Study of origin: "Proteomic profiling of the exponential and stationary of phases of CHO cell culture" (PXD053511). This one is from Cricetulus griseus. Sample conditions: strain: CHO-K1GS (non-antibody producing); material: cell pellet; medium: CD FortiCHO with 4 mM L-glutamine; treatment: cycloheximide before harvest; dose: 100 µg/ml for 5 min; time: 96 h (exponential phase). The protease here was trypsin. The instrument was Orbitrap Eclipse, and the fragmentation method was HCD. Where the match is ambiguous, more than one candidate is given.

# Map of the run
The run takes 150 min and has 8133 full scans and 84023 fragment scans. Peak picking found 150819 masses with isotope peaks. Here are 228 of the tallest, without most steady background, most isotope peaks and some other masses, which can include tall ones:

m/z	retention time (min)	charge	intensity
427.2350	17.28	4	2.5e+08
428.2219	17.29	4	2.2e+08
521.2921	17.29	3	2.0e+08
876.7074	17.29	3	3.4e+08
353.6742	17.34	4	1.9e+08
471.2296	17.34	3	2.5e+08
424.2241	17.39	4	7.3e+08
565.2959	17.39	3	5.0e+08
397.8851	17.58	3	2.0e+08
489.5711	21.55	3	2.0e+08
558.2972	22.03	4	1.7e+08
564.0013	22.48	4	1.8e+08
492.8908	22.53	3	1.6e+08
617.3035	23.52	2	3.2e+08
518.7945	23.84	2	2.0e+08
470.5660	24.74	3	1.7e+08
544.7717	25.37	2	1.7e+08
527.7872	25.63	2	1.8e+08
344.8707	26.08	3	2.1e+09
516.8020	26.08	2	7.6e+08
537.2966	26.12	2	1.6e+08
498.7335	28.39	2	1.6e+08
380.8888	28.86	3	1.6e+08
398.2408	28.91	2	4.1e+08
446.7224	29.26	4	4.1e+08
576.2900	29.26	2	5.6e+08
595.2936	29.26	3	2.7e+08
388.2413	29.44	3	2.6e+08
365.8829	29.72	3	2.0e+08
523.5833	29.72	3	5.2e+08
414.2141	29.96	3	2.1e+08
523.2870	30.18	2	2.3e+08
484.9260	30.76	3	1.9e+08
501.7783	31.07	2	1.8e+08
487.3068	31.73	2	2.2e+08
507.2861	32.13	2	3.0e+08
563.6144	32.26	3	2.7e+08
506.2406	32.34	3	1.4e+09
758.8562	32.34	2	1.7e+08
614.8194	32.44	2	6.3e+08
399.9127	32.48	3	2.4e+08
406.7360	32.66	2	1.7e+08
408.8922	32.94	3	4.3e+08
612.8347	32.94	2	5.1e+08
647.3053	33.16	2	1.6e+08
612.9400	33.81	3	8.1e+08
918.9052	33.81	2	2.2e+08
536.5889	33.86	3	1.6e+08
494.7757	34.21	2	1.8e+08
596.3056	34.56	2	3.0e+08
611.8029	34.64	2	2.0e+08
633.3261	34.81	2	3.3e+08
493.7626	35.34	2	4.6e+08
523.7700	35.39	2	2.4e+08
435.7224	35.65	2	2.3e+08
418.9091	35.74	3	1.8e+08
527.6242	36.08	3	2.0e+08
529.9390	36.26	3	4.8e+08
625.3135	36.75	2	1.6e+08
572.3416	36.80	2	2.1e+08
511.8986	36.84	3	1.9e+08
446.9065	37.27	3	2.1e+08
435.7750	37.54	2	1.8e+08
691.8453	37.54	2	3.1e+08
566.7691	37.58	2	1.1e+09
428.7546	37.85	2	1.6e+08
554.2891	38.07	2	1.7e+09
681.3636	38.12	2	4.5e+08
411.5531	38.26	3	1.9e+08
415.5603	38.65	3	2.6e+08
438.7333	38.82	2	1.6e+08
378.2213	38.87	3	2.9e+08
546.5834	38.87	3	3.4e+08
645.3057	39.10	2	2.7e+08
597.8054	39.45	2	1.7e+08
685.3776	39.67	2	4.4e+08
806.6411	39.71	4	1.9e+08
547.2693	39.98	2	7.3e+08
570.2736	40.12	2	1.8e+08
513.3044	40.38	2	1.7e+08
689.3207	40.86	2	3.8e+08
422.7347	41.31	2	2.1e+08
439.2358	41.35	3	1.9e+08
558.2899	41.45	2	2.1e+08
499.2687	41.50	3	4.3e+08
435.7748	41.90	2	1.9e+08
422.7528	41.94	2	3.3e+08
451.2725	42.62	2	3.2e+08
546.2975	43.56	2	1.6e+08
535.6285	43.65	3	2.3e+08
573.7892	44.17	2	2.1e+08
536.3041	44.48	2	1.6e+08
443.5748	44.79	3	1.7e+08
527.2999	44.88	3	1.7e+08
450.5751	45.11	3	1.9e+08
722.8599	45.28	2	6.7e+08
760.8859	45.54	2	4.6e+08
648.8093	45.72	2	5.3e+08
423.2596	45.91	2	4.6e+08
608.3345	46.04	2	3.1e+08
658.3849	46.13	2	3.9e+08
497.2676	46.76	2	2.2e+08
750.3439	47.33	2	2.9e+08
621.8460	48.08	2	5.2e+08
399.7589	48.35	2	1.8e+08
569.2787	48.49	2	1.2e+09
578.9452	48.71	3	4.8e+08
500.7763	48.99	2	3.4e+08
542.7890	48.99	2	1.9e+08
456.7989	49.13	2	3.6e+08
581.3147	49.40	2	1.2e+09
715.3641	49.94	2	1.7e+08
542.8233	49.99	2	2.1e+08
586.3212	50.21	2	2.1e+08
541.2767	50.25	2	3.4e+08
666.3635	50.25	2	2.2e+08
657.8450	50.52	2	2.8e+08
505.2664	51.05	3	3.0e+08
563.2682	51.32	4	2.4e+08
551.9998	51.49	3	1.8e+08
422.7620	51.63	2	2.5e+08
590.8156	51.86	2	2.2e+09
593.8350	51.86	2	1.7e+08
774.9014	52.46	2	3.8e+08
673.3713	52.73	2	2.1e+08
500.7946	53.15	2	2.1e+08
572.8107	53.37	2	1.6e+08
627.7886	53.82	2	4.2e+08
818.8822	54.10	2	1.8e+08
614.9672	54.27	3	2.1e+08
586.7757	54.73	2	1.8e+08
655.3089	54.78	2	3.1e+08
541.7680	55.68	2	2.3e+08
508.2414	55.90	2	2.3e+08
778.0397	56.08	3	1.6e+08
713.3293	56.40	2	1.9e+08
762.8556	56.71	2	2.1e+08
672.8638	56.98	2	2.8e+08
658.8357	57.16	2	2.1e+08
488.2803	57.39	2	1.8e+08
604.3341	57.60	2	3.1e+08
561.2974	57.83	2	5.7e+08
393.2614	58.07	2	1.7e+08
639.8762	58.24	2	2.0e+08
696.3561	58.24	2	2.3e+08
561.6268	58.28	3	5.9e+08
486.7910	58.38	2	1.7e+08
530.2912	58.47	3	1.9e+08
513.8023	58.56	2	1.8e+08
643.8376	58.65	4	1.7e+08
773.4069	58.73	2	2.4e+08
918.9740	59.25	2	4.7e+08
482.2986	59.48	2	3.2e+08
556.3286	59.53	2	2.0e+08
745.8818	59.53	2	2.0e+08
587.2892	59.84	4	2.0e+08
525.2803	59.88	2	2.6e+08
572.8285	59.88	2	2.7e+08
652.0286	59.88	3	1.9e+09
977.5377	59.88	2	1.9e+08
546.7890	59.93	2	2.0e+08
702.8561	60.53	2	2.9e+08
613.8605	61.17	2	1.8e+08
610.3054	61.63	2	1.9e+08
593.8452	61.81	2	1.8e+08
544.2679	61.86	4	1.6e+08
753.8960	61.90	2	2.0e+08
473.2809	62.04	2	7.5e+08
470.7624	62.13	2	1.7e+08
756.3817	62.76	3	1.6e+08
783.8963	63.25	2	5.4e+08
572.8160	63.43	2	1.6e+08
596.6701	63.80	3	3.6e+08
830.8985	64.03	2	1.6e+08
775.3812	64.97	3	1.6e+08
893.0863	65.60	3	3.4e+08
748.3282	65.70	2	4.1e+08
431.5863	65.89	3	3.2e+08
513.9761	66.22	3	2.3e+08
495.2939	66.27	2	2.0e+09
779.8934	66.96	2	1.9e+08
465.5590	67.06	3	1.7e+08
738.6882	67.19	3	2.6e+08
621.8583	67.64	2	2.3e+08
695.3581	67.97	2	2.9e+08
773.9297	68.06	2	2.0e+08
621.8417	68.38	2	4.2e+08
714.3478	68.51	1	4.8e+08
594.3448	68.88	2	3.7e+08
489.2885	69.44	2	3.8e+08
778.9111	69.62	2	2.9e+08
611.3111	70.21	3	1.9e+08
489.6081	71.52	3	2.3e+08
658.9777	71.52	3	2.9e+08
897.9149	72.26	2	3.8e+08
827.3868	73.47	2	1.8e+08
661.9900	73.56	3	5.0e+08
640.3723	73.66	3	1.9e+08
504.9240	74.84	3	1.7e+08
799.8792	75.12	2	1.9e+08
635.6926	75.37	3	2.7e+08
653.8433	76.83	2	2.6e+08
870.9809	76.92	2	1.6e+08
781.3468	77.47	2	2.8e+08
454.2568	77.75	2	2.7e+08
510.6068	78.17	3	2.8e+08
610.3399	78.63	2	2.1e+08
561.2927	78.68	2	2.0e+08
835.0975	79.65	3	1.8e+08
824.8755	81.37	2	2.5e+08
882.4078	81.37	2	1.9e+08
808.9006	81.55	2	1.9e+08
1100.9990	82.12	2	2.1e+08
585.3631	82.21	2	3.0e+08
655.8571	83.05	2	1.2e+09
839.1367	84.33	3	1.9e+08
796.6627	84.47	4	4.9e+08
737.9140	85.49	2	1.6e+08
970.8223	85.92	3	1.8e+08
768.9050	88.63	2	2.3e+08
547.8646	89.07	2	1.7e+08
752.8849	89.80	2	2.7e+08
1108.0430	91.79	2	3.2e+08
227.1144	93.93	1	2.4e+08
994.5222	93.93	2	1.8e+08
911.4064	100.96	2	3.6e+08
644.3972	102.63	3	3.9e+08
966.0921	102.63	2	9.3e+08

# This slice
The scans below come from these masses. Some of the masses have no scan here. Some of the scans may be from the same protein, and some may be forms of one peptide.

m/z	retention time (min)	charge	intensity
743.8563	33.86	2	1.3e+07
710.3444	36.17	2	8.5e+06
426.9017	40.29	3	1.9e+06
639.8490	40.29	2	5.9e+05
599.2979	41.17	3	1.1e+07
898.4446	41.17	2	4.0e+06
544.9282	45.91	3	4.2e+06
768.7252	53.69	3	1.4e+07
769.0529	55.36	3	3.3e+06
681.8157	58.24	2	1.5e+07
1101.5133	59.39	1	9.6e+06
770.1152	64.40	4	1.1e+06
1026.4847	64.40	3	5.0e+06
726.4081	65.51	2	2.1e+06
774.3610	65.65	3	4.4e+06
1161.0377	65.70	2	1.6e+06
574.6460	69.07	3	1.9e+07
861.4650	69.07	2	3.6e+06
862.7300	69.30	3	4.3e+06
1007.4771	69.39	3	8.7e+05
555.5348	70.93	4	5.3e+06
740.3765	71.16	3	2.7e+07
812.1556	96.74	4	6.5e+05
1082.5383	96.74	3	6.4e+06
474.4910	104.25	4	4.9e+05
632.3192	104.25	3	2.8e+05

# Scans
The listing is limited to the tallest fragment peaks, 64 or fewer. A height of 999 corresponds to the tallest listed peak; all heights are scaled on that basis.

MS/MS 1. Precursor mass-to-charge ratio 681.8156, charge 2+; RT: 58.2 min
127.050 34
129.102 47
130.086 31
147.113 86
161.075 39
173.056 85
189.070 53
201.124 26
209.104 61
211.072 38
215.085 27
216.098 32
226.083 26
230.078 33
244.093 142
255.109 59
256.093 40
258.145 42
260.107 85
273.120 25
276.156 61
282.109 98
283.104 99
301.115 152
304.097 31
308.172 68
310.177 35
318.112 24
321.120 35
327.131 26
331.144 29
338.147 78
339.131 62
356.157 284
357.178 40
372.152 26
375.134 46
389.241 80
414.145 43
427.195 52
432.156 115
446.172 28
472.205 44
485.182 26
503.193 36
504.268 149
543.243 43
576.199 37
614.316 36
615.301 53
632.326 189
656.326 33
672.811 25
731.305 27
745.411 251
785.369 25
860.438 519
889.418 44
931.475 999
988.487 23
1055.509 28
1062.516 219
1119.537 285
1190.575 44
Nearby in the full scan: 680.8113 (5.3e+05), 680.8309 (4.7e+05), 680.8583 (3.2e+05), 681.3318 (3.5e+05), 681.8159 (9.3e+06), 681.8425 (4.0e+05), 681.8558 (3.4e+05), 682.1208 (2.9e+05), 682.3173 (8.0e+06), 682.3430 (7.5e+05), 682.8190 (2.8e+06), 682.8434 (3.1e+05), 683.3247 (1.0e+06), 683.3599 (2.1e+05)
Leading candidate: GDAGMADIQDLEK
Estimated probability: 0.99
Matched peaks: 147.113 = y1, 276.156 = y2, 389.241 = y3, 504.268 = y4, 632.326 = y5, 745.411 = y6, 860.438 = y7, 931.475 = y8, 1062.516 = y9, 1119.537 = y10, 1190.575 = y11, 173.056 = b2, 244.093 = b3, 301.115 = b4, 432.156 = b5, 503.193 = b6, 731.305 = b8, 129.102 = y1-H2O, 130.086 = y1-NH3, 258.145 = y2-H2O, 614.316 = y5-H2O, 615.301 = y5-NH3, 226.083 = b3-H2O, 283.104 = b4-H2O, 414.145 = b5-H2O, 485.182 = b6-H2O, 216.098 = a3, 273.120 = a4, 672.811 = prec-H2O^2+, 161.075 = internal GM-CO, 189.070 = internal GM, 260.107 = internal AGM, 318.112 = internal MAD, 331.144 = internal AGMA, 357.178 = internal DIQ, 375.134 = internal DAGM, 472.205 = internal DIQD

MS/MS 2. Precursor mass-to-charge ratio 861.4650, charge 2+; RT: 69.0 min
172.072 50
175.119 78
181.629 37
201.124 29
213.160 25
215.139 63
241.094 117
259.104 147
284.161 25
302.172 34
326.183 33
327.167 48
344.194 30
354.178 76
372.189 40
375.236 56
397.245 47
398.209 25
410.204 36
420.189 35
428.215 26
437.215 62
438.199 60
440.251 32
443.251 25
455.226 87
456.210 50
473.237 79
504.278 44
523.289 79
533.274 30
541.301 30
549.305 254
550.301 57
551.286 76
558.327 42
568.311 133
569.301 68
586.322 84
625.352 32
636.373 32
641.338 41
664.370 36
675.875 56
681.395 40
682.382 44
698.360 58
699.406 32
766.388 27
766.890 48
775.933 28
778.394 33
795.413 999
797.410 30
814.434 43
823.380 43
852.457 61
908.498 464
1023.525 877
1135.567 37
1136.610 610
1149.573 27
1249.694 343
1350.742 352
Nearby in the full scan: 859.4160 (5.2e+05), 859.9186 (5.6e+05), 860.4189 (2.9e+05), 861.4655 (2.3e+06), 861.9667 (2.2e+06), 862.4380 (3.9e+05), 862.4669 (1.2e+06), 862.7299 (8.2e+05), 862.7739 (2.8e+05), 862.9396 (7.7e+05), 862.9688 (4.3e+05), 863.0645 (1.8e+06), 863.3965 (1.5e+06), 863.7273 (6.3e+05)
Leading candidate: GNSLTLIDLPGHESLR
Estimated probability: 0.99
Matched peaks: 175.119 = y1, 375.236 = y3, 504.278 = y4, 641.338 = y5, 698.360 = y6, 795.413 = y7, 908.498 = y8, 1023.525 = y9, 1136.610 = y10, 1249.694 = y11, 625.352 = y11^2+, 1350.742 = y12, 675.875 = y12^2+, 775.933 = y14^2+, 172.072 = b2, 259.104 = b3, 372.189 = b4, 473.237 = b5, 586.322 = b6, 699.406 = b7, 814.434 = b8, 778.394 = y7-NH3, 241.094 = b3-H2O, 354.178 = b4-H2O, 455.226 = b5-H2O, 456.210 = b5-NH3, 568.311 = b6-H2O, 569.301 = b6-NH3, 681.395 = b7-H2O, 682.382 = b7-NH3, 797.410 = b8-NH3, 344.194 = a4, 558.327 = a6, 852.457 = prec-H2O^2+, 201.124 = internal SL, 215.139 = internal LT, 284.161 = internal SLT-H2O, 302.172 = internal SLT, 443.251 = internal TLID

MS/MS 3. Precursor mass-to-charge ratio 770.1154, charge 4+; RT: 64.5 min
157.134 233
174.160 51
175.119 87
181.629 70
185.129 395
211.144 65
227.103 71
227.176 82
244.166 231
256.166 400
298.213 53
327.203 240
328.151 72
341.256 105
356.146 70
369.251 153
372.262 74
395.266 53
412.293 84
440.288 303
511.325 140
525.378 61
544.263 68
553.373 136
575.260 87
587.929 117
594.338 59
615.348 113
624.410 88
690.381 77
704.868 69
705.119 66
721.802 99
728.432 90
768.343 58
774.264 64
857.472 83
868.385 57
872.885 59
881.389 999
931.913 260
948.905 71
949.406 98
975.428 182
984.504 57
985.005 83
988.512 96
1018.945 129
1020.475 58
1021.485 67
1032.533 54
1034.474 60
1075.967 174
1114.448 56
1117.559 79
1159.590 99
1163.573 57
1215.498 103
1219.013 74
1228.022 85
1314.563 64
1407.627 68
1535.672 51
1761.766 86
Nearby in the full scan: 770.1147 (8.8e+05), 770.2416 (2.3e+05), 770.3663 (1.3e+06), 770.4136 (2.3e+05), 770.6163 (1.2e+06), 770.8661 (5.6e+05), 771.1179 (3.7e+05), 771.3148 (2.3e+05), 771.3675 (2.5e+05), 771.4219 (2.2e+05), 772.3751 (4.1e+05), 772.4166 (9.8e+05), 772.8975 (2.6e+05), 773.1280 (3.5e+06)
Leading candidate: LAALALASSENSSTPEEC(cam)EEMEINEKPK
Estimated probability: 0.99
Matched peaks: 244.166 = y2, 372.262 = y3, 615.348 = y5, 728.432 = y6, 857.472 = y7, 988.512 = y8, 1117.559 = y9, 1535.672 = y12, 768.343 = y12^2+, 1761.766 = y14, 881.389 = y14^2+, 587.929 = y14^3+, 931.913 = y15^2+, 975.428 = y16^2+, 1018.945 = y17^2+, 1075.967 = y18^2+, 185.129 = b2, 256.166 = b3, 369.251 = b4, 440.288 = b5, 553.373 = b6, 624.410 = b7, 1219.013 = y21-NH3^2+, 157.134 = a2, 341.256 = a4, 412.293 = a5, 525.378 = a6, 227.103 = internal PE, 298.213 = internal LAL, 327.203 = internal AALA, 328.151 = internal TPE, 356.146 = internal PEE, 774.264 = internal PEEC(cam)EE
Probably mixed in: LLVTDMSDAEQYR (2+), giving 175.119 = y1, 227.176 = b2, 868.385 = y7, 1114.448 = y9, 1215.498 = y10, 1314.563 = y11

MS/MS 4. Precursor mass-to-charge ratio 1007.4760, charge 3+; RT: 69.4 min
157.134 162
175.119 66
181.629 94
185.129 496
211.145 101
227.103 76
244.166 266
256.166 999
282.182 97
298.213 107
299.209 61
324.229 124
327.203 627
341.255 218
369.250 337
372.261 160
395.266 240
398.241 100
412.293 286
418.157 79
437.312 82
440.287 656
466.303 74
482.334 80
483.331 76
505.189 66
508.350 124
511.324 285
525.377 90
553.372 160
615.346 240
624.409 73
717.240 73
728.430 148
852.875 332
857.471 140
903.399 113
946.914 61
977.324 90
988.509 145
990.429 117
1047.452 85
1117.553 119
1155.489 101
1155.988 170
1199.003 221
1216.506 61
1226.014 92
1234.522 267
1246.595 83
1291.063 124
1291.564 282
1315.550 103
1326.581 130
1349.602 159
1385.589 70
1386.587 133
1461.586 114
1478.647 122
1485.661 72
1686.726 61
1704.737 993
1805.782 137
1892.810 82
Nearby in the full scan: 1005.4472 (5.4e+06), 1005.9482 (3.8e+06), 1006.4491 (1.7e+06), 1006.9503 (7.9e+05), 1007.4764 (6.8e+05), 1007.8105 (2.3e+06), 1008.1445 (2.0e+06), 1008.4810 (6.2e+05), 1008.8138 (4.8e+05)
Compared with scan 3, the neutral mass is about 57.03 Da lighter. Shared peaks include scan 3's b7, y2, y3, y5, y6, y7, y8 and y9. Shifted by that mass, divided by the ion's charge: that scan's y12 to 1478.647, y14 to 1704.737, y14^2+ to 852.875, y15^2+ to 903.399, y16^2+ to 946.914.
Leading candidate: LAALALASSENSSTPEECEEMEINEKPK
Estimated probability: 0.99
Matched peaks: 244.166 = y2, 372.261 = y3, 615.346 = y5, 728.430 = y6, 857.471 = y7, 988.509 = y8, 1117.553 = y9, 1246.595 = y10, 1349.602 = y11, 1478.647 = y12, 1704.737 = y14, 852.875 = y14^2+, 1805.782 = y15, 903.399 = y15^2+, 1892.810 = y16, 946.914 = y16^2+, 990.429 = y17^2+, 1047.452 = y18^2+, 1155.489 = y20^2+, 1199.003 = y21^2+, 1234.522 = y22^2+, 1291.063 = y23^2+, 1326.581 = y24^2+, 185.129 = b2, 256.166 = b3, 369.250 = b4, 440.287 = b5, 553.372 = b6, 624.409 = b7, 1686.726 = y14-H2O, 1226.014 = y22-NH3^2+, 157.134 = a2, 341.255 = a4, 412.293 = a5, 525.377 = a6, 227.103 = internal PE, 298.213 = internal LAL, 327.203 = internal AALA, 418.157 = internal SSEN, 717.240 = internal PEECEE, 1155.988 = y20^2+ M+1, 1291.564 = y23^2+ M+1

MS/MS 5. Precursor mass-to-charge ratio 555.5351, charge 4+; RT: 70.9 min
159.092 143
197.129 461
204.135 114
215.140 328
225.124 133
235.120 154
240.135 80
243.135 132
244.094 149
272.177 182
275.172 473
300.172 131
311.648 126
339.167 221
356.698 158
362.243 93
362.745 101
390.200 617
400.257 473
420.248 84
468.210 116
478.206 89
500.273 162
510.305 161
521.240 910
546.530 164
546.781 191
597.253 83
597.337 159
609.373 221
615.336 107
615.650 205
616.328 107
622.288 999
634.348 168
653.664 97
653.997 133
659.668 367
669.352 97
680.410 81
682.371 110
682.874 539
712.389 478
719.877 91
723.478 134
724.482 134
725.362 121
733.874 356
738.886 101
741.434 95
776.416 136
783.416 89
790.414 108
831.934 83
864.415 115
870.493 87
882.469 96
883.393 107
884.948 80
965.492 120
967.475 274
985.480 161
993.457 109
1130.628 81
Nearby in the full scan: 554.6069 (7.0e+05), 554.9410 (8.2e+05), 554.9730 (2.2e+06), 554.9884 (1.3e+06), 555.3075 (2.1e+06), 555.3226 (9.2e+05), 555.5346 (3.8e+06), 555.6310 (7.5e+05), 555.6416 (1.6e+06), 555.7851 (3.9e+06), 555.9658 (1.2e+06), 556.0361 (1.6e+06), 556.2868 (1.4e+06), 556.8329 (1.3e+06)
Leading candidate: ELNEEKLEKLEELTMDGAK
Estimated probability: 0.99
Matched peaks: 275.172 = y3, 390.200 = y4, 521.240 = y5, 622.288 = y6, 311.648 = y6^2+, 864.415 = y8, 993.457 = y9, 738.886 = y13^2+, 659.668 = y17^3+, 243.135 = b2, 985.480 = b8, 225.124 = b2-H2O, 339.167 = b3-H2O, 468.210 = b4-H2O, 597.253 = b5-H2O, 967.475 = b8-H2O, 669.352 = b11-H2O^2+, 733.874 = b12-H2O^2+, 790.414 = b13-H2O^2+, 215.140 = a2, 244.094 = internal NE, 500.273 = internal EEKL

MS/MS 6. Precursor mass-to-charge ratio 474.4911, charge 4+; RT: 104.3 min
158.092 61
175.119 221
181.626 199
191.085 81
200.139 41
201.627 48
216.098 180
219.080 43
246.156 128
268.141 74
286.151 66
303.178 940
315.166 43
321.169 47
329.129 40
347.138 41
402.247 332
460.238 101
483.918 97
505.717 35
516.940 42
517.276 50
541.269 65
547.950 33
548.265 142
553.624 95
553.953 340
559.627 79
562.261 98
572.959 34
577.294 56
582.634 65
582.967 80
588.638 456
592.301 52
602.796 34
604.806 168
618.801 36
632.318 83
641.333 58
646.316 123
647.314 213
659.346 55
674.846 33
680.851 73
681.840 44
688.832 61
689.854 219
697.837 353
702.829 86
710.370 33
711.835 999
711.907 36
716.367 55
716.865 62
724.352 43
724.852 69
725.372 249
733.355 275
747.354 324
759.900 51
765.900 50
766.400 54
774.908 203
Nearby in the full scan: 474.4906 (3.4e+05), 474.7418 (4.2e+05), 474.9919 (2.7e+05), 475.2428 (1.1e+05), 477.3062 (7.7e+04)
Leading candidate: MSQVAPSLSALIGEAVGAR and a calcium ion in place of two protons (+37.947 Da), position not fixed by the fragments
Estimated probability: 0.90
Matched peaks: 175.119 = y1, 246.156 = y2, 303.178 = y3, 402.247 = y4, 201.627 = y4^2+, 541.269 = y11^2+, 641.333 = y13^2+, 689.854 = y14^2+, 725.372 = y15^2+, 774.908 = y16^2+, 219.080 = b2, 347.138 = b3, 158.092 = y1-NH3, 286.151 = y3-NH3, 632.318 = y13-H2O^2+, 680.851 = y14-H2O^2+, 716.367 = y15-H2O^2+, 716.865 = y15-NH3^2+, 765.900 = y16-H2O^2+, 766.400 = y16-NH3^2+, 329.129 = b3-H2O, 191.085 = a2, 315.166 = internal SQV

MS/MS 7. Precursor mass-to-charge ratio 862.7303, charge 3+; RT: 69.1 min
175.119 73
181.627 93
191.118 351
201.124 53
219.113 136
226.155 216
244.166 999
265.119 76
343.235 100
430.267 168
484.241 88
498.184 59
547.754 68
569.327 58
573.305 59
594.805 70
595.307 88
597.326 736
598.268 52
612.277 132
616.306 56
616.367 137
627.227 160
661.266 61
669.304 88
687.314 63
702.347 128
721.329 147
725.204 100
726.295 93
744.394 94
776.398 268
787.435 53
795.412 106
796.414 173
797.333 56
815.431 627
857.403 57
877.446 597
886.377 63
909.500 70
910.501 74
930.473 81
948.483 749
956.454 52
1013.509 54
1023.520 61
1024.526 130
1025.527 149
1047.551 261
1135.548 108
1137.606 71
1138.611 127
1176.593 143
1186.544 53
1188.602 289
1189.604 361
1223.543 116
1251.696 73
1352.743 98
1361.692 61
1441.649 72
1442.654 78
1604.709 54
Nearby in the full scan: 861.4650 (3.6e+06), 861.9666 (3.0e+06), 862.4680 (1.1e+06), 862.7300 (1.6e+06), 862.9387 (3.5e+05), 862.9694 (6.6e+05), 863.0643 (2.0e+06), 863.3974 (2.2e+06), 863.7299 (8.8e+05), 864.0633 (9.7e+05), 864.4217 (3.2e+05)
Leading candidate: AFPKEELPS(ph)DSEEVATC(cam)SVSVPK
Estimated probability: 0.50
Runners-up: AFPKEELPSDS(ph)EEVATC(cam)SVSVPK (prob. 0.45)
Positional isomers that this scan does not fully resolve.
Matched peaks (top candidate): 244.166 = y2, 343.235 = y3, 430.267 = y4, 616.367 = y6, 776.398 = y7, 877.446 = y8, 948.483 = y9, 1047.551 = y10, 1176.593 = y11, 886.377 = y16^2+, 219.113 = b2, 573.305 = b5, 702.347 = b6, 815.431 = b7, 226.155 = y2-H2O, 930.473 = y9-H2O, 1135.548 = y21-H3PO4^2+, 1441.649 = b13-H3PO4, 721.329 = b13-H3PO4^2+, 191.118 = a2, 787.435 = a7, 484.241 = internal PKEE, 597.326 = internal PKEEL, 725.204 = internal PS(ph)DSEE, 1442.654 = b13-H3PO4 M+1

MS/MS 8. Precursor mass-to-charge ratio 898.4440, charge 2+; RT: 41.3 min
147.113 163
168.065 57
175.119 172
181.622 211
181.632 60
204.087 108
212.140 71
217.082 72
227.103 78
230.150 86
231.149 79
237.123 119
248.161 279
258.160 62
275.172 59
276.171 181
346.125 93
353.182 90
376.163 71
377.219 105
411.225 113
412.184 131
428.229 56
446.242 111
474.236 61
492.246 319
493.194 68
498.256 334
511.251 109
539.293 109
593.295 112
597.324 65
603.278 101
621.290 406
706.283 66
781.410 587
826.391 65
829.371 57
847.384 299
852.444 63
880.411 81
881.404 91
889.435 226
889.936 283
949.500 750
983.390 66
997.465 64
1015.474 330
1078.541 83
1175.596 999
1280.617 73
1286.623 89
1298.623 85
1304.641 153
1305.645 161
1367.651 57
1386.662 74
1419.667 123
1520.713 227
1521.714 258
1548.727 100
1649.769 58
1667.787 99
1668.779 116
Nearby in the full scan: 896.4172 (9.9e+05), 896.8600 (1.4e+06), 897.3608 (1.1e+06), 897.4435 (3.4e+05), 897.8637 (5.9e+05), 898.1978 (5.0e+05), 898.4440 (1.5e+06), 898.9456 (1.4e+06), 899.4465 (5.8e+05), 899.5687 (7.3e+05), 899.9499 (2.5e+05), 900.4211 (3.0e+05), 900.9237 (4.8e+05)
Leading candidate: KFTDEPEPAPSVSYTK
Estimated probability: 0.99
Matched peaks: 147.113 = y1, 248.161 = y2, 411.225 = y3, 498.256 = y4, 597.324 = y5, 781.410 = y7, 852.444 = y8, 949.500 = y9, 1078.541 = y10, 1175.596 = y11, 1304.641 = y12, 1419.667 = y13, 1520.713 = y14, 1667.787 = y15, 276.171 = b2, 377.219 = b3, 492.246 = b4, 621.290 = b5, 847.384 = b7, 1015.474 = b9, 1298.623 = b12, 1548.727 = b14, 1649.769 = b15, 230.150 = y2-H2O, 1286.623 = y12-H2O, 258.160 = b2-H2O, 474.236 = b4-H2O, 603.278 = b5-H2O, 829.371 = b7-H2O, 997.465 = b9-H2O, 1280.617 = b12-H2O, 1367.651 = b13-H2O, 593.295 = a5, 889.435 = prec-H2O^2+, 889.936 = prec-NH3^2+, 217.082 = internal TD, 227.103 = internal EP, 346.125 = internal TDE, 353.182 = internal PAPS, 493.194 = internal FTDE, 1305.645 = y12 M+1, 1521.714 = y14 M+1, 1668.779 = y15 M+1

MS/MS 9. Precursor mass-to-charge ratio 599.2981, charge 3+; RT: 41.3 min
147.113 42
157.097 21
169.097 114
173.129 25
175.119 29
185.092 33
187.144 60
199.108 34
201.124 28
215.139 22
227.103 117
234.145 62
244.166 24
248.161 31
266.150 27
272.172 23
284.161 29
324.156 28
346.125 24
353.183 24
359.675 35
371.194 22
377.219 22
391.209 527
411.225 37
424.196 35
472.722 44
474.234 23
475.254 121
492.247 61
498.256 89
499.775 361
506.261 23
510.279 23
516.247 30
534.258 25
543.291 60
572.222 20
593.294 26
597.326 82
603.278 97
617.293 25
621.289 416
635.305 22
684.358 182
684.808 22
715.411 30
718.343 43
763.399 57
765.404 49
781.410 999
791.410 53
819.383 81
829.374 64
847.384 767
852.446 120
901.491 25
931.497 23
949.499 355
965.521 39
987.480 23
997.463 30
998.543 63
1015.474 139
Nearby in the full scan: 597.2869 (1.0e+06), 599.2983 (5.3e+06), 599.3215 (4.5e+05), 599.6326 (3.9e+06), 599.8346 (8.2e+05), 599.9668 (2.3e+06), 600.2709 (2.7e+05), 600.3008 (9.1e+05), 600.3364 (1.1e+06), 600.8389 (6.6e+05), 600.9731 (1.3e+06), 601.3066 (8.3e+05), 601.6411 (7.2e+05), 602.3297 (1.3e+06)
The same neutral mass as scan 8, in a different charge state and at about the same time. Recurring here: that scan's y1, y2, y3, y4, y5, y7, y8 and y9.
Leading candidate: KFTDEPEPAPSVSYTK
Estimated probability: 0.99
Matched peaks: 147.113 = y1, 248.161 = y2, 411.225 = y3, 498.256 = y4, 597.326 = y5, 684.358 = y6, 781.410 = y7, 391.209 = y7^2+, 852.446 = y8, 949.499 = y9, 475.254 = y9^2+, 377.219 = b3, 492.247 = b4, 621.289 = b5, 718.343 = b6, 359.675 = b6^2+, 847.384 = b7, 424.196 = b7^2+, 472.722 = b8^2+, 1015.474 = b9, 763.399 = y7-H2O, 931.497 = y9-H2O, 474.234 = b4-H2O, 603.278 = b5-H2O, 829.374 = b7-H2O, 997.463 = b9-H2O, 987.480 = a9, 593.294 = prec-H2O^3+, 157.097 = internal PS-CO, 169.097 = internal PA, 185.092 = internal PS, 199.108 = internal EP-CO, 227.103 = internal EP, 266.150 = internal PAP, 284.161 = internal PSV, 324.156 = internal PEP, 346.125 = internal TDE, 353.183 = internal PAPS, 371.194 = internal PSVS, 534.258 = internal PSVSY, 635.305 = internal PSVSYT

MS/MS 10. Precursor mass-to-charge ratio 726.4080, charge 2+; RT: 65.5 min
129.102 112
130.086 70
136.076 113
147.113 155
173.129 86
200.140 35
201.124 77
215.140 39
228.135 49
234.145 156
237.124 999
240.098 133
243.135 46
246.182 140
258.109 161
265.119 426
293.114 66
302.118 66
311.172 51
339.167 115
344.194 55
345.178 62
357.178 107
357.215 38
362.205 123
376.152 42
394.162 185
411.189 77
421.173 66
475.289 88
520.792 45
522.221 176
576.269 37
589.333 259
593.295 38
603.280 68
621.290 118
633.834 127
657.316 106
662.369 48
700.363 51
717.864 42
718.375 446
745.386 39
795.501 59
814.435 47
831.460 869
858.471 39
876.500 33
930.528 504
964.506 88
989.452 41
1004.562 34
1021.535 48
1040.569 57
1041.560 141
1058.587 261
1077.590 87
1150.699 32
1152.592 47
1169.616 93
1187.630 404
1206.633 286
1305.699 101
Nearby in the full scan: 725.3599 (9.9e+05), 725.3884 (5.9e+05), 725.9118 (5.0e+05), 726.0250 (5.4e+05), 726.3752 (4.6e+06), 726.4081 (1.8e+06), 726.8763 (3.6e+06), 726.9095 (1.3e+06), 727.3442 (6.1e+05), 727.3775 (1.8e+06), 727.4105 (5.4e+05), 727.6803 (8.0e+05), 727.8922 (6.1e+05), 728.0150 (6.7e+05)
Leading candidate: (ac)-MQAQRPPLLEVK
Estimated probability: 0.90
Matched peaks: 147.113 = y1, 246.182 = y2, 795.501 = y7, 1150.699 = y10, 302.118 = b2, 657.316 = b5, 964.506 = b8, 1077.590 = b9, 1206.633 = b10, 1305.699 = b11, 129.102 = y1-H2O, 130.086 = y1-NH3, 357.215 = y3-H2O

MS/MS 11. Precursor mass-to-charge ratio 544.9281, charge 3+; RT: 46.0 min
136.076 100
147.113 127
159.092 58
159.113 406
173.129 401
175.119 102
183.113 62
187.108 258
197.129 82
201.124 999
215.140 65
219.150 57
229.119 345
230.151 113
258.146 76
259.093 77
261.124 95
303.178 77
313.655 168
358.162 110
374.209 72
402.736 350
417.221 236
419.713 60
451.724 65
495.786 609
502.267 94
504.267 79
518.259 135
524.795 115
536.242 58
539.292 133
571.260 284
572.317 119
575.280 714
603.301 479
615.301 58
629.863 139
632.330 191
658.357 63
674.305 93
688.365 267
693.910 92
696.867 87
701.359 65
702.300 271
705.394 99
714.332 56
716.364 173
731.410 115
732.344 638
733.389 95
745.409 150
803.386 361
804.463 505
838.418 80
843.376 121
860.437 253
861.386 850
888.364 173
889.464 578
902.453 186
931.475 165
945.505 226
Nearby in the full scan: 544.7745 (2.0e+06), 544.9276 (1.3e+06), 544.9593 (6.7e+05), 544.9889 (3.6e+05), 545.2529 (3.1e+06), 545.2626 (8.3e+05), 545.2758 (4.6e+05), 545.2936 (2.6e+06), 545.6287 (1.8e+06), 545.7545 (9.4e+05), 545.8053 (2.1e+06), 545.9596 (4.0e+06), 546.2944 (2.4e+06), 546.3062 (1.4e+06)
Against scan 1, this peptide measures about 270.15 Da heavier. Recurring here: that scan's y1, y4, y5, y6, y7 and y8. Shifted by that mass: scan 1's b4 to 571.260 (b7 here), b5 to 702.300 (b8 here).
Leading candidate: GGRGDAGMADIQDLEK
Estimated probability: 0.90
Matched peaks: 147.113 = y1, 504.267 = y4, 632.330 = y5, 745.409 = y6, 860.437 = y7, 931.475 = y8, 571.260 = b7, 702.300 = b8, 888.364 = b10, 258.146 = y2-H2O, 615.301 = y5-NH3, 674.305 = a8
Probably mixed in: DLEEWNQR (2+), giving 175.119 = y1, 229.119 = b2, 303.178 = y2, 358.162 = b3, 417.221 = y3, 603.301 = y4, 732.344 = y5, 861.386 = y6

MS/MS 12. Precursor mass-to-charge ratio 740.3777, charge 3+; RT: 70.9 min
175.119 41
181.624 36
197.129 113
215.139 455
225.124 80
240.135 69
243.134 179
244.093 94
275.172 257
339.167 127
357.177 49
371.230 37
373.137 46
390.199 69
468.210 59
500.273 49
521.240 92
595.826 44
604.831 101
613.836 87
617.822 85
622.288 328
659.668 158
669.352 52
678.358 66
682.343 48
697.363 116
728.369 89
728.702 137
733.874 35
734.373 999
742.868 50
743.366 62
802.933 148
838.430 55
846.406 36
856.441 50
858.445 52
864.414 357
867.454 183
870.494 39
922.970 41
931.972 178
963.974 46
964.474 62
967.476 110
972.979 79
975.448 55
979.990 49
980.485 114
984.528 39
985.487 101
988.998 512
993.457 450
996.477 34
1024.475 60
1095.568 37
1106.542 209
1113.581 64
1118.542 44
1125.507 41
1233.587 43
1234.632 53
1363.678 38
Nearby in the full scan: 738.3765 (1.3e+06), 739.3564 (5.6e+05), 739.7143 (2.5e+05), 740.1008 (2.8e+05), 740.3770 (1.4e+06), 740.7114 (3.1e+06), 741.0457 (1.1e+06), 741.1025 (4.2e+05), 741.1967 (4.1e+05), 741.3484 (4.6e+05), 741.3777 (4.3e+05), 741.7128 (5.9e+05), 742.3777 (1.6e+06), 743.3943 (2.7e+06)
Same neutral mass as scan 5, at another charge and at about the same time. The peaks in common include that scan's b8, y3, y4, y5, y6, y8, y9 and y17^3+.
Leading candidate: ELNEEKLEKLEELTMDGAK
Estimated probability: 0.99
Matched peaks: 275.172 = y3, 390.199 = y4, 521.240 = y5, 622.288 = y6, 864.414 = y8, 993.457 = y9, 1106.542 = y10, 1234.632 = y11, 617.822 = y11^2+, 1363.678 = y12, 682.343 = y12^2+, 802.933 = y14^2+, 867.454 = y15^2+, 931.972 = y16^2+, 988.998 = y17^2+, 659.668 = y17^3+, 697.363 = y18^3+, 243.134 = b2, 357.177 = b3, 856.441 = b7, 985.487 = b8, 1113.581 = b9, 613.836 = b10^2+, 678.358 = b11^2+, 972.979 = b16^2+, 846.406 = y8-H2O, 975.448 = y9-H2O, 858.445 = y15-H2O^2+, 922.970 = y16-H2O^2+, 979.990 = y17-H2O^2+, 980.485 = y17-NH3^2+, 225.124 = b2-H2O, 339.167 = b3-H2O, 468.210 = b4-H2O, 838.430 = b7-H2O, 967.476 = b8-H2O, 1095.568 = b9-H2O, 604.831 = b10-H2O^2+, 669.352 = b11-H2O^2+, 733.874 = b12-H2O^2+, 963.974 = b16-H2O^2+, 964.474 = b16-NH3^2+, 215.139 = a2, 734.373 = prec-H2O^3+, 244.093 = internal NE, 371.230 = internal EKL, 373.137 = internal NEE, 500.273 = internal EEKL

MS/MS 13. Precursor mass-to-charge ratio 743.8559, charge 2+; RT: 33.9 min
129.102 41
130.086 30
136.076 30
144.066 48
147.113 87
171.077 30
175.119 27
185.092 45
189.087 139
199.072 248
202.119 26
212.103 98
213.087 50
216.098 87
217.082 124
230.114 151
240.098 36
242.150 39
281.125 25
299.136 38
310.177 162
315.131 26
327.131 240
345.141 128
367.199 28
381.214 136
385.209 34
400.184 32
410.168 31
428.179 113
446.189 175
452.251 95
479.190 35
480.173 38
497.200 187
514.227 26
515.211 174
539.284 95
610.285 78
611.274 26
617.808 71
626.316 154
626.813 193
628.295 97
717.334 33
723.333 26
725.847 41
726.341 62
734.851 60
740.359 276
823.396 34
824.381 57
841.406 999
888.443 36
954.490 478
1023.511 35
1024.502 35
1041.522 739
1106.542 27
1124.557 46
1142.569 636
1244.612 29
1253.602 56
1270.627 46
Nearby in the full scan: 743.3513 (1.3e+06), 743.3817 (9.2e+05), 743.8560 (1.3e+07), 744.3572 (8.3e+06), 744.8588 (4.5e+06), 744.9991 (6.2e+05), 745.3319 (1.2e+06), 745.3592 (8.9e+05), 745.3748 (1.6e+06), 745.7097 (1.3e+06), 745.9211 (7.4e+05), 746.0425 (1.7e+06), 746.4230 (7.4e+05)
Leading candidate: DTQTSITNSSAAYK
Estimated probability: 0.99
Matched peaks: 147.113 = y1, 310.177 = y2, 381.214 = y3, 452.251 = y4, 539.284 = y5, 626.316 = y6, 740.359 = y7, 841.406 = y8, 954.490 = y9, 1041.522 = y10, 1142.569 = y11, 1270.627 = y12, 217.082 = b2, 345.141 = b3, 446.189 = b4, 129.102 = y1-H2O, 130.086 = y1-NH3, 723.333 = y7-NH3, 823.396 = y8-H2O, 824.381 = y8-NH3, 1023.511 = y10-H2O, 1024.502 = y10-NH3, 1124.557 = y11-H2O, 1253.602 = y12-NH3, 626.813 = y12-H2O^2+, 199.072 = b2-H2O, 327.131 = b3-H2O, 428.179 = b4-H2O, 515.211 = b5-H2O, 628.295 = b6-H2O, 189.087 = a2, 734.851 = prec-H2O^2+, 202.119 = internal TQ-CO, 212.103 = internal TQ-H2O, 216.098 = internal TN, 230.114 = internal TQ, 136.076 = imm. Y

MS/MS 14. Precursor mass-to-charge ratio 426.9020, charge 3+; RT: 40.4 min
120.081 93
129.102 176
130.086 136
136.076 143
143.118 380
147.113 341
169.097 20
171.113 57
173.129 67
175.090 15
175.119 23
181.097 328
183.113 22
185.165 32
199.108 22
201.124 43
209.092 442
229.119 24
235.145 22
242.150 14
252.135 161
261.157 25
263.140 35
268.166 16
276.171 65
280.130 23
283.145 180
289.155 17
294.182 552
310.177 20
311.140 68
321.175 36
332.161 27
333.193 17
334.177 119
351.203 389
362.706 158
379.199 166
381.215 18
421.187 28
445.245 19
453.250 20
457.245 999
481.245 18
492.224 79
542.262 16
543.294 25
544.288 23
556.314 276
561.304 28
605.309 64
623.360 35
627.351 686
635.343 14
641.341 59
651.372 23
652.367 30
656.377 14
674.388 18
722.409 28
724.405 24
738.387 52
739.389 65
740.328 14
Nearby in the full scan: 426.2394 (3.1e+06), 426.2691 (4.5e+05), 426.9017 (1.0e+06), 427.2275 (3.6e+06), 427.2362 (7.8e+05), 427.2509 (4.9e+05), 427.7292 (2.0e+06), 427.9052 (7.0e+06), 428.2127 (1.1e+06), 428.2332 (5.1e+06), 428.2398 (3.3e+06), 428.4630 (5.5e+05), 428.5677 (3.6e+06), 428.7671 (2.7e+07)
Leading candidate: KTPSFLIAC(cam)NK
Estimated probability: 0.90
Matched peaks: 147.113 = y1, 261.157 = y2, 421.187 = y3, 492.224 = y4, 605.309 = y5, 561.304 = b5, 674.388 = b6, 129.102 = y1-H2O, 130.086 = y1-NH3, 310.177 = b3-NH3, 199.108 = b4-NH3^2+, 543.294 = b5-H2O, 656.377 = b6-H2O, 120.081 = imm. F

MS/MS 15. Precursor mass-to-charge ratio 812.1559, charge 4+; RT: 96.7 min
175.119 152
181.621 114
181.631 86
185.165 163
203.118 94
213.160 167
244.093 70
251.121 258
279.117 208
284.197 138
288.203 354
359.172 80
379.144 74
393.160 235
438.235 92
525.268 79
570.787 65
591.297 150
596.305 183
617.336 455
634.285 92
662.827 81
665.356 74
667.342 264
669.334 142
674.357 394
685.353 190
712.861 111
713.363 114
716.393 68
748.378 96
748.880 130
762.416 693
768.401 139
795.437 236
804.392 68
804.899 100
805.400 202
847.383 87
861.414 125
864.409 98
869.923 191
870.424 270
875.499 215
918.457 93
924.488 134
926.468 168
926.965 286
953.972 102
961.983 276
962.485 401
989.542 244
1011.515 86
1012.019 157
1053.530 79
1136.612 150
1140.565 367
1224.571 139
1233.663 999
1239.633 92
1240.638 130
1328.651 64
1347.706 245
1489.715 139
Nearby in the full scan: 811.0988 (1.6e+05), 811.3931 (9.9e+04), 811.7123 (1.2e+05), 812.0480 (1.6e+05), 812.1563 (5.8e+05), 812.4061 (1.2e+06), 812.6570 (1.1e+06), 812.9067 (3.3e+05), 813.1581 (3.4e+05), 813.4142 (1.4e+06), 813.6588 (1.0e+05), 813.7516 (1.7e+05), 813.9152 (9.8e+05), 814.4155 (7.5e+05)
Leading candidate: LVAFC(cam)PFSSSQVALENANAVSEGVVHEDLR
Estimated probability: 0.99
Matched peaks: 175.119 = y1, 288.203 = y2, 669.334 = y5, 768.401 = y6, 924.488 = y8, 1053.530 = y9, 1140.565 = y10, 570.787 = y10^2+, 1239.633 = y11, 712.861 = y13^2+, 748.378 = y14^2+, 805.400 = y15^2+, 869.923 = y16^2+, 926.468 = y17^2+, 961.983 = y18^2+, 1011.515 = y19^2+, 804.392 = y23^3+, 213.160 = b2, 284.197 = b3, 591.297 = b5, 1224.571 = b11, 861.414 = y16-NH3^2+, 185.165 = a2, 379.144 = internal AFC(cam), 634.285 = internal PFSSSQ, 713.363 = y13^2+ M+1, 748.880 = y14^2+ M+1, 870.424 = y16^2+ M+1, 926.965 = y17^2+ M+1, 962.485 = y18^2+ M+1, 1012.019 = y19^2+ M+1, 1240.638 = y11 M+1

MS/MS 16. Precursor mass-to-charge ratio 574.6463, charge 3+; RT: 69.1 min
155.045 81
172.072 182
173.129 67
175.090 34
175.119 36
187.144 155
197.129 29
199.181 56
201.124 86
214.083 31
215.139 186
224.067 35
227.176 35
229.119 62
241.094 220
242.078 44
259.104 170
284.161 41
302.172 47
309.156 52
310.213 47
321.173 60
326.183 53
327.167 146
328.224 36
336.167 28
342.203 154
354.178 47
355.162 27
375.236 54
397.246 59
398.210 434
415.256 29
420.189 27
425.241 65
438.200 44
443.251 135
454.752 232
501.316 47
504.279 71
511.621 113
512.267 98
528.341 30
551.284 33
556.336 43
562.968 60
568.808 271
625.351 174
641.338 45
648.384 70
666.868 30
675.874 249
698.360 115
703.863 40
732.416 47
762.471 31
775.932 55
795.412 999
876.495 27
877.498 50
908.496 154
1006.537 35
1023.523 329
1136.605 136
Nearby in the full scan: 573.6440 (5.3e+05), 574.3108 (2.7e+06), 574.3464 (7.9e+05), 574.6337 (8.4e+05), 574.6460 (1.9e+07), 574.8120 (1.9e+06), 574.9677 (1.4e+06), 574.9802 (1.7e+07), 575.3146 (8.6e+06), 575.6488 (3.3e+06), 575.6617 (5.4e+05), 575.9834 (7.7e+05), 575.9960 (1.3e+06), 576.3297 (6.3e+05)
Same neutral mass as scan 2, in a different charge state and at about the same time. The peaks in common include scan 2's y6, y7, y8, y9, y10, y11^2+, y12^2+ and y14^2+.
Leading candidate: GNSLTLIDLPGHESLR
Estimated probability: 0.99
Matched peaks: 175.119 = y1, 375.236 = y3, 504.279 = y4, 641.338 = y5, 321.173 = y5^2+, 698.360 = y6, 795.412 = y7, 398.210 = y7^2+, 908.496 = y8, 454.752 = y8^2+, 1023.523 = y9, 512.267 = y9^2+, 1136.605 = y10, 568.808 = y10^2+, 625.351 = y11^2+, 675.874 = y12^2+, 732.416 = y13^2+, 775.932 = y14^2+, 172.072 = b2, 259.104 = b3, 666.868 = y12-H2O^2+, 155.045 = b2-NH3, 241.094 = b3-H2O, 242.078 = b3-NH3, 354.178 = b4-H2O, 355.162 = b4-NH3, 173.129 = internal SL-CO, 187.144 = internal LT-CO, 197.129 = internal LT-H2O, 199.181 = internal LI-CO, 201.124 = internal SL, 215.139 = internal LT, 227.176 = internal LI, 229.119 = internal ID, 284.161 = internal SLT-H2O, 302.172 = internal SLT, 310.213 = internal LTL-H2O, 328.224 = internal LTL, 342.203 = internal LID, 415.256 = internal SLTL, 443.251 = internal TLID

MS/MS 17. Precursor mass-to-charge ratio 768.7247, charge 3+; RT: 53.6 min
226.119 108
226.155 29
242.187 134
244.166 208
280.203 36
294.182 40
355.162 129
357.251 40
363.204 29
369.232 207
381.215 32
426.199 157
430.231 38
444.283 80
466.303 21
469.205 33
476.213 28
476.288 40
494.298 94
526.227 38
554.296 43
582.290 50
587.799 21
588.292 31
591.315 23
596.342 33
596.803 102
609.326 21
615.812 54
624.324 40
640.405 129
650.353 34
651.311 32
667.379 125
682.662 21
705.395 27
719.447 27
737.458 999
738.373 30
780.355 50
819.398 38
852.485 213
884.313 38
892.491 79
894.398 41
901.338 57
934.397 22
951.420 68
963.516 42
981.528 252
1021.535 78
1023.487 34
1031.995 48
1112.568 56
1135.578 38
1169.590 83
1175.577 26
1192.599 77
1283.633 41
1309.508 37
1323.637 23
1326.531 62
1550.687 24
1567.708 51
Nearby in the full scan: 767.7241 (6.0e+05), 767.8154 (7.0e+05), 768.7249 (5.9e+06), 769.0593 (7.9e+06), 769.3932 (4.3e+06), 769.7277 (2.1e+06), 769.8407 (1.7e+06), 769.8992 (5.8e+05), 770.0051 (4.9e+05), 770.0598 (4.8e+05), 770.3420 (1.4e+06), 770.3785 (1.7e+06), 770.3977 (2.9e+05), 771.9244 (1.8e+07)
Leading candidate: LKPQEAPQENGMEDPPVSLPK
Estimated probability: 0.99
Matched peaks: 244.166 = y2, 357.251 = y3, 444.283 = y4, 640.405 = y6, 737.458 = y7, 369.232 = y7^2+, 852.485 = y8, 981.528 = y9, 1112.568 = y10, 1169.590 = y11, 1283.633 = y12, 819.398 = y15^2+, 1031.995 = y19^2+, 242.187 = b2, 596.342 = b5, 667.379 = b6, 892.491 = b8, 1021.535 = b9, 1135.578 = b10, 1192.599 = b11, 596.803 = b11^2+, 1323.637 = b12, 1567.708 = b14, 226.155 = y2-H2O, 719.447 = y7-H2O, 963.516 = y9-H2O, 1023.487 = y19-NH3^2+, 650.353 = b6-NH3, 1175.577 = b11-NH3, 587.799 = b11-H2O^2+, 588.292 = b11-NH3^2+, 1550.687 = b14-NH3, 226.119 = internal PQ, 294.182 = internal PPV, 355.162 = internal PQE, 381.215 = internal PPVS, 426.199 = internal PQEA, 469.205 = internal PQEN, 494.298 = internal PPVSL, 526.227 = internal PQENG, 651.311 = internal PQEAPQ

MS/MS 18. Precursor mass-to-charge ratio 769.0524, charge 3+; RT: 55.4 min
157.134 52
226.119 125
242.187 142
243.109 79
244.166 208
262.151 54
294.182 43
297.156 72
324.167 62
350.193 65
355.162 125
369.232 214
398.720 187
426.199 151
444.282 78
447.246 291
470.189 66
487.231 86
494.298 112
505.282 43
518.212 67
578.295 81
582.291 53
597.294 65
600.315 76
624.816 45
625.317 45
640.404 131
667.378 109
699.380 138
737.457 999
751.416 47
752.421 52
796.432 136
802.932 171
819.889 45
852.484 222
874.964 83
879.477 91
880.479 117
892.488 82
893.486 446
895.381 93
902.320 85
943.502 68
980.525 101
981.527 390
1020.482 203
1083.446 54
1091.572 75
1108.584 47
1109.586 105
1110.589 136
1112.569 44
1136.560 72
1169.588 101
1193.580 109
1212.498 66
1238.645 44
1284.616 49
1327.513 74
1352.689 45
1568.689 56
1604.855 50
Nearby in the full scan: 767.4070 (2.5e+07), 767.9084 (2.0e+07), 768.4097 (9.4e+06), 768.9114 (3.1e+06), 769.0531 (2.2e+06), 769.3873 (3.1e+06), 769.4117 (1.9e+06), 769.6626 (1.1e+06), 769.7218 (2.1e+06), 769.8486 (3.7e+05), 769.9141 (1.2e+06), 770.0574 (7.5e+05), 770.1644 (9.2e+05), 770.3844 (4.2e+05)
Compared with scan 17, the neutral mass is about 0.98 Da heavier. Shared peaks include scan 17's y4, y6, y7, y7^2+, y8, y9, y10 and y11. Shifted by that mass, divided by the ion's charge: that scan's b10 to 1136.560, b11 to 1193.580, b11^2+ to 597.294, b14 to 1568.689, y12 to 1284.616.
Leading candidate: LKPQEAPQEN(deam)GMEDPPVSLPK
Estimated probability: 0.99
Matched peaks: 244.166 = y2, 444.282 = y4, 640.404 = y6, 737.457 = y7, 369.232 = y7^2+, 852.484 = y8, 981.527 = y9, 1112.569 = y10, 1169.588 = y11, 1284.616 = y12, 819.889 = y15^2+, 242.187 = b2, 667.378 = b6, 892.488 = b8, 1136.560 = b10, 1193.580 = b11, 597.294 = b11^2+, 1568.689 = b14, 226.119 = internal PQ, 294.182 = internal PPV, 297.156 = internal APQ, 355.162 = internal PQE, 426.199 = internal PQEA, 470.189 = internal PQEN(deam), 494.298 = internal PPVSL

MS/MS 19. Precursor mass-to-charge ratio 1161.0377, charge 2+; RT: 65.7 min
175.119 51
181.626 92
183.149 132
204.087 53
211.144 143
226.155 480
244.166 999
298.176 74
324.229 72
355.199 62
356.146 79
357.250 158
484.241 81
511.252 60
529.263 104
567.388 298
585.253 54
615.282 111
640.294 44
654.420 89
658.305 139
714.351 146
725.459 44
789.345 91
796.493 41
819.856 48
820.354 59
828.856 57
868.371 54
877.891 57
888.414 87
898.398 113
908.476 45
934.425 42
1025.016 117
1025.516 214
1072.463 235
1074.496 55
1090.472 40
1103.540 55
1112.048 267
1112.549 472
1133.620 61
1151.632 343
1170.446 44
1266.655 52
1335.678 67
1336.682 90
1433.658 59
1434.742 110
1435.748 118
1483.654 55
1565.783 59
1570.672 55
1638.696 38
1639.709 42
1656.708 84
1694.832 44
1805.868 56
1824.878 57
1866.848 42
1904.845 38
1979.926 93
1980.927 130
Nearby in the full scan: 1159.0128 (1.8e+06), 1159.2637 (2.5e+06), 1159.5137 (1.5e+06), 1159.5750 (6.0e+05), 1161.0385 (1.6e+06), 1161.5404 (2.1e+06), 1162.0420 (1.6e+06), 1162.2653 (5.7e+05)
Leading candidate: SSPKEEMVS(ph)DPEEAASPIIPK
Estimated probability: 0.99
Matched peaks: 244.166 = y2, 357.250 = y3, 567.388 = y5, 654.420 = y6, 725.459 = y7, 796.493 = y8, 1151.632 = y11, 1266.655 = y12, 1433.658 = y13, 529.263 = b5, 658.305 = b6, 789.345 = b7, 888.414 = b8, 1170.446 = b10, 226.155 = y2-H2O, 1133.620 = y11-H2O, 1335.678 = y13-H3PO4, 1434.742 = y14-H3PO4, 1565.783 = y15-H3PO4, 1694.832 = y16-H3PO4, 1025.016 = y19-H3PO4^2+, 511.252 = b5-H2O, 640.294 = b6-H2O, 1072.463 = b10-H3PO4, 1656.708 = b16-H3PO4, 828.856 = b16-H3PO4^2+, 1866.848 = b18-H3PO4, 1979.926 = b19-H3PO4, 1112.048 = prec-H3PO4^2+, 183.149 = internal PI-CO, 211.144 = internal PI, 298.176 = internal SPI, 324.229 = internal PII, 355.199 = internal PKE, 356.146 = internal PEE, 484.241 = internal PKEE, 585.253 = internal PEEAAS, 615.282 = internal PKEEM, 714.351 = internal PKEEMV, 1025.516 = y19-H3PO4^2+ M+1, 1112.549 = prec-H3PO4^2+ M+1, 1336.682 = y13-H3PO4 M+1, 1435.748 = y14-H3PO4 M+1, 1980.927 = b19-H3PO4 M+1

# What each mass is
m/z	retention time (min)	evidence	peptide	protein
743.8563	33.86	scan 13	DTQTSITNSSAAYK	Signal recognition particle receptor subunit beta (A0A9J7JXU9)
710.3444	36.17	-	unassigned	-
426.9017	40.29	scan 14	KTPSFLIAC(cam)NK	Signal recognition particle receptor subunit beta (A0A9J7JXU9)
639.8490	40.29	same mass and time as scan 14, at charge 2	KTPSFLIAC(cam)NK	Signal recognition particle receptor subunit beta (A0A9J7JXU9)
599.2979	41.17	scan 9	KFTDEPEPAPSVSYTK	Nop56
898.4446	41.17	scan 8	KFTDEPEPAPSVSYTK	Nop56
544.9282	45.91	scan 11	GGRGDAGMADIQDLEK	Signal recognition particle receptor subunit beta (A0A9J7JXU9)
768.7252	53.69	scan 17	LKPQEAPQENGMEDPPVSLPK	Nop56
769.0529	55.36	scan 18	LKPQEAPQEN(deam)GMEDPPVSLPK	Nop56
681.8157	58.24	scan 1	GDAGMADIQDLEK	Signal recognition particle receptor subunit beta (A0A9J7JXU9)
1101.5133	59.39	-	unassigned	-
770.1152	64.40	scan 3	LAALALASSENSSTPEEC(cam)EEMEINEKPK	Nop56
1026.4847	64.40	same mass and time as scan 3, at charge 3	LAALALASSENSSTPEEC(cam)EEMEINEKPK	Nop56
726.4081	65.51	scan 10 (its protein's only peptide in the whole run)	(ac)-MQAQRPPLLEVK	Kifc1 (rests on one peptide)
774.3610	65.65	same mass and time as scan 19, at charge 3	SSPKEEMVS(ph)DPEEAASPIIPK	Nop56
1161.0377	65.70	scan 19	SSPKEEMVS(ph)DPEEAASPIIPK	Nop56
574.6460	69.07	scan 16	GNSLTLIDLPGHESLR	Signal recognition particle receptor subunit beta (A0A9J7JXU9)
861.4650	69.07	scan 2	GNSLTLIDLPGHESLR	Signal recognition particle receptor subunit beta (A0A9J7JXU9)
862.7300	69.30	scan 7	AFPKEELPS(ph)DSEEVATC(cam)SVSVPK (site uncertain)	Nop56
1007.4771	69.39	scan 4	LAALALASSENSSTPEECEEMEINEKPK	Nop56
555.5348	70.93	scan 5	ELNEEKLEKLEELTMDGAK	Nop56
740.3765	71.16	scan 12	ELNEEKLEKLEELTMDGAK	Nop56
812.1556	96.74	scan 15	LVAFC(cam)PFSSSQVALENANAVSEGVVHEDLR	Nop56
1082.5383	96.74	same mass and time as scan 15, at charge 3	LVAFC(cam)PFSSSQVALENANAVSEGVVHEDLR	Nop56
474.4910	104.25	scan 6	MSQVAPSLSALIGEAVGAR and a calcium ion in place of two protons (+37.947 Da), position not fixed by the fragments	Nop56
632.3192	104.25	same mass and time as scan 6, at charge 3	MSQVAPSLSALIGEAVGAR with a calcium ion in place of two protons (+37.947 Da) (unlocalised)	Nop56

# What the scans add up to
- Scans 1, 2, 11, 13, 14 and 16: 5 peptides of Signal recognition particle receptor subunit beta (LOC100767241, A0A9J7JXU9). These scans cover residues 800-813, 819-834, 880-890 and 959-974 of its 980 residues.
- Scans 3, 4, 5, 6, 7, 8, 9, 12, 15, 17, 18 and 19: 8 peptides of Nucleolar protein 56 (Nop56, G3H451). These scans cover residues 48-77, 222-240, 289-307, 454-481, 486-506, 512-534, 538-558 and 562-577 of its 592 residues.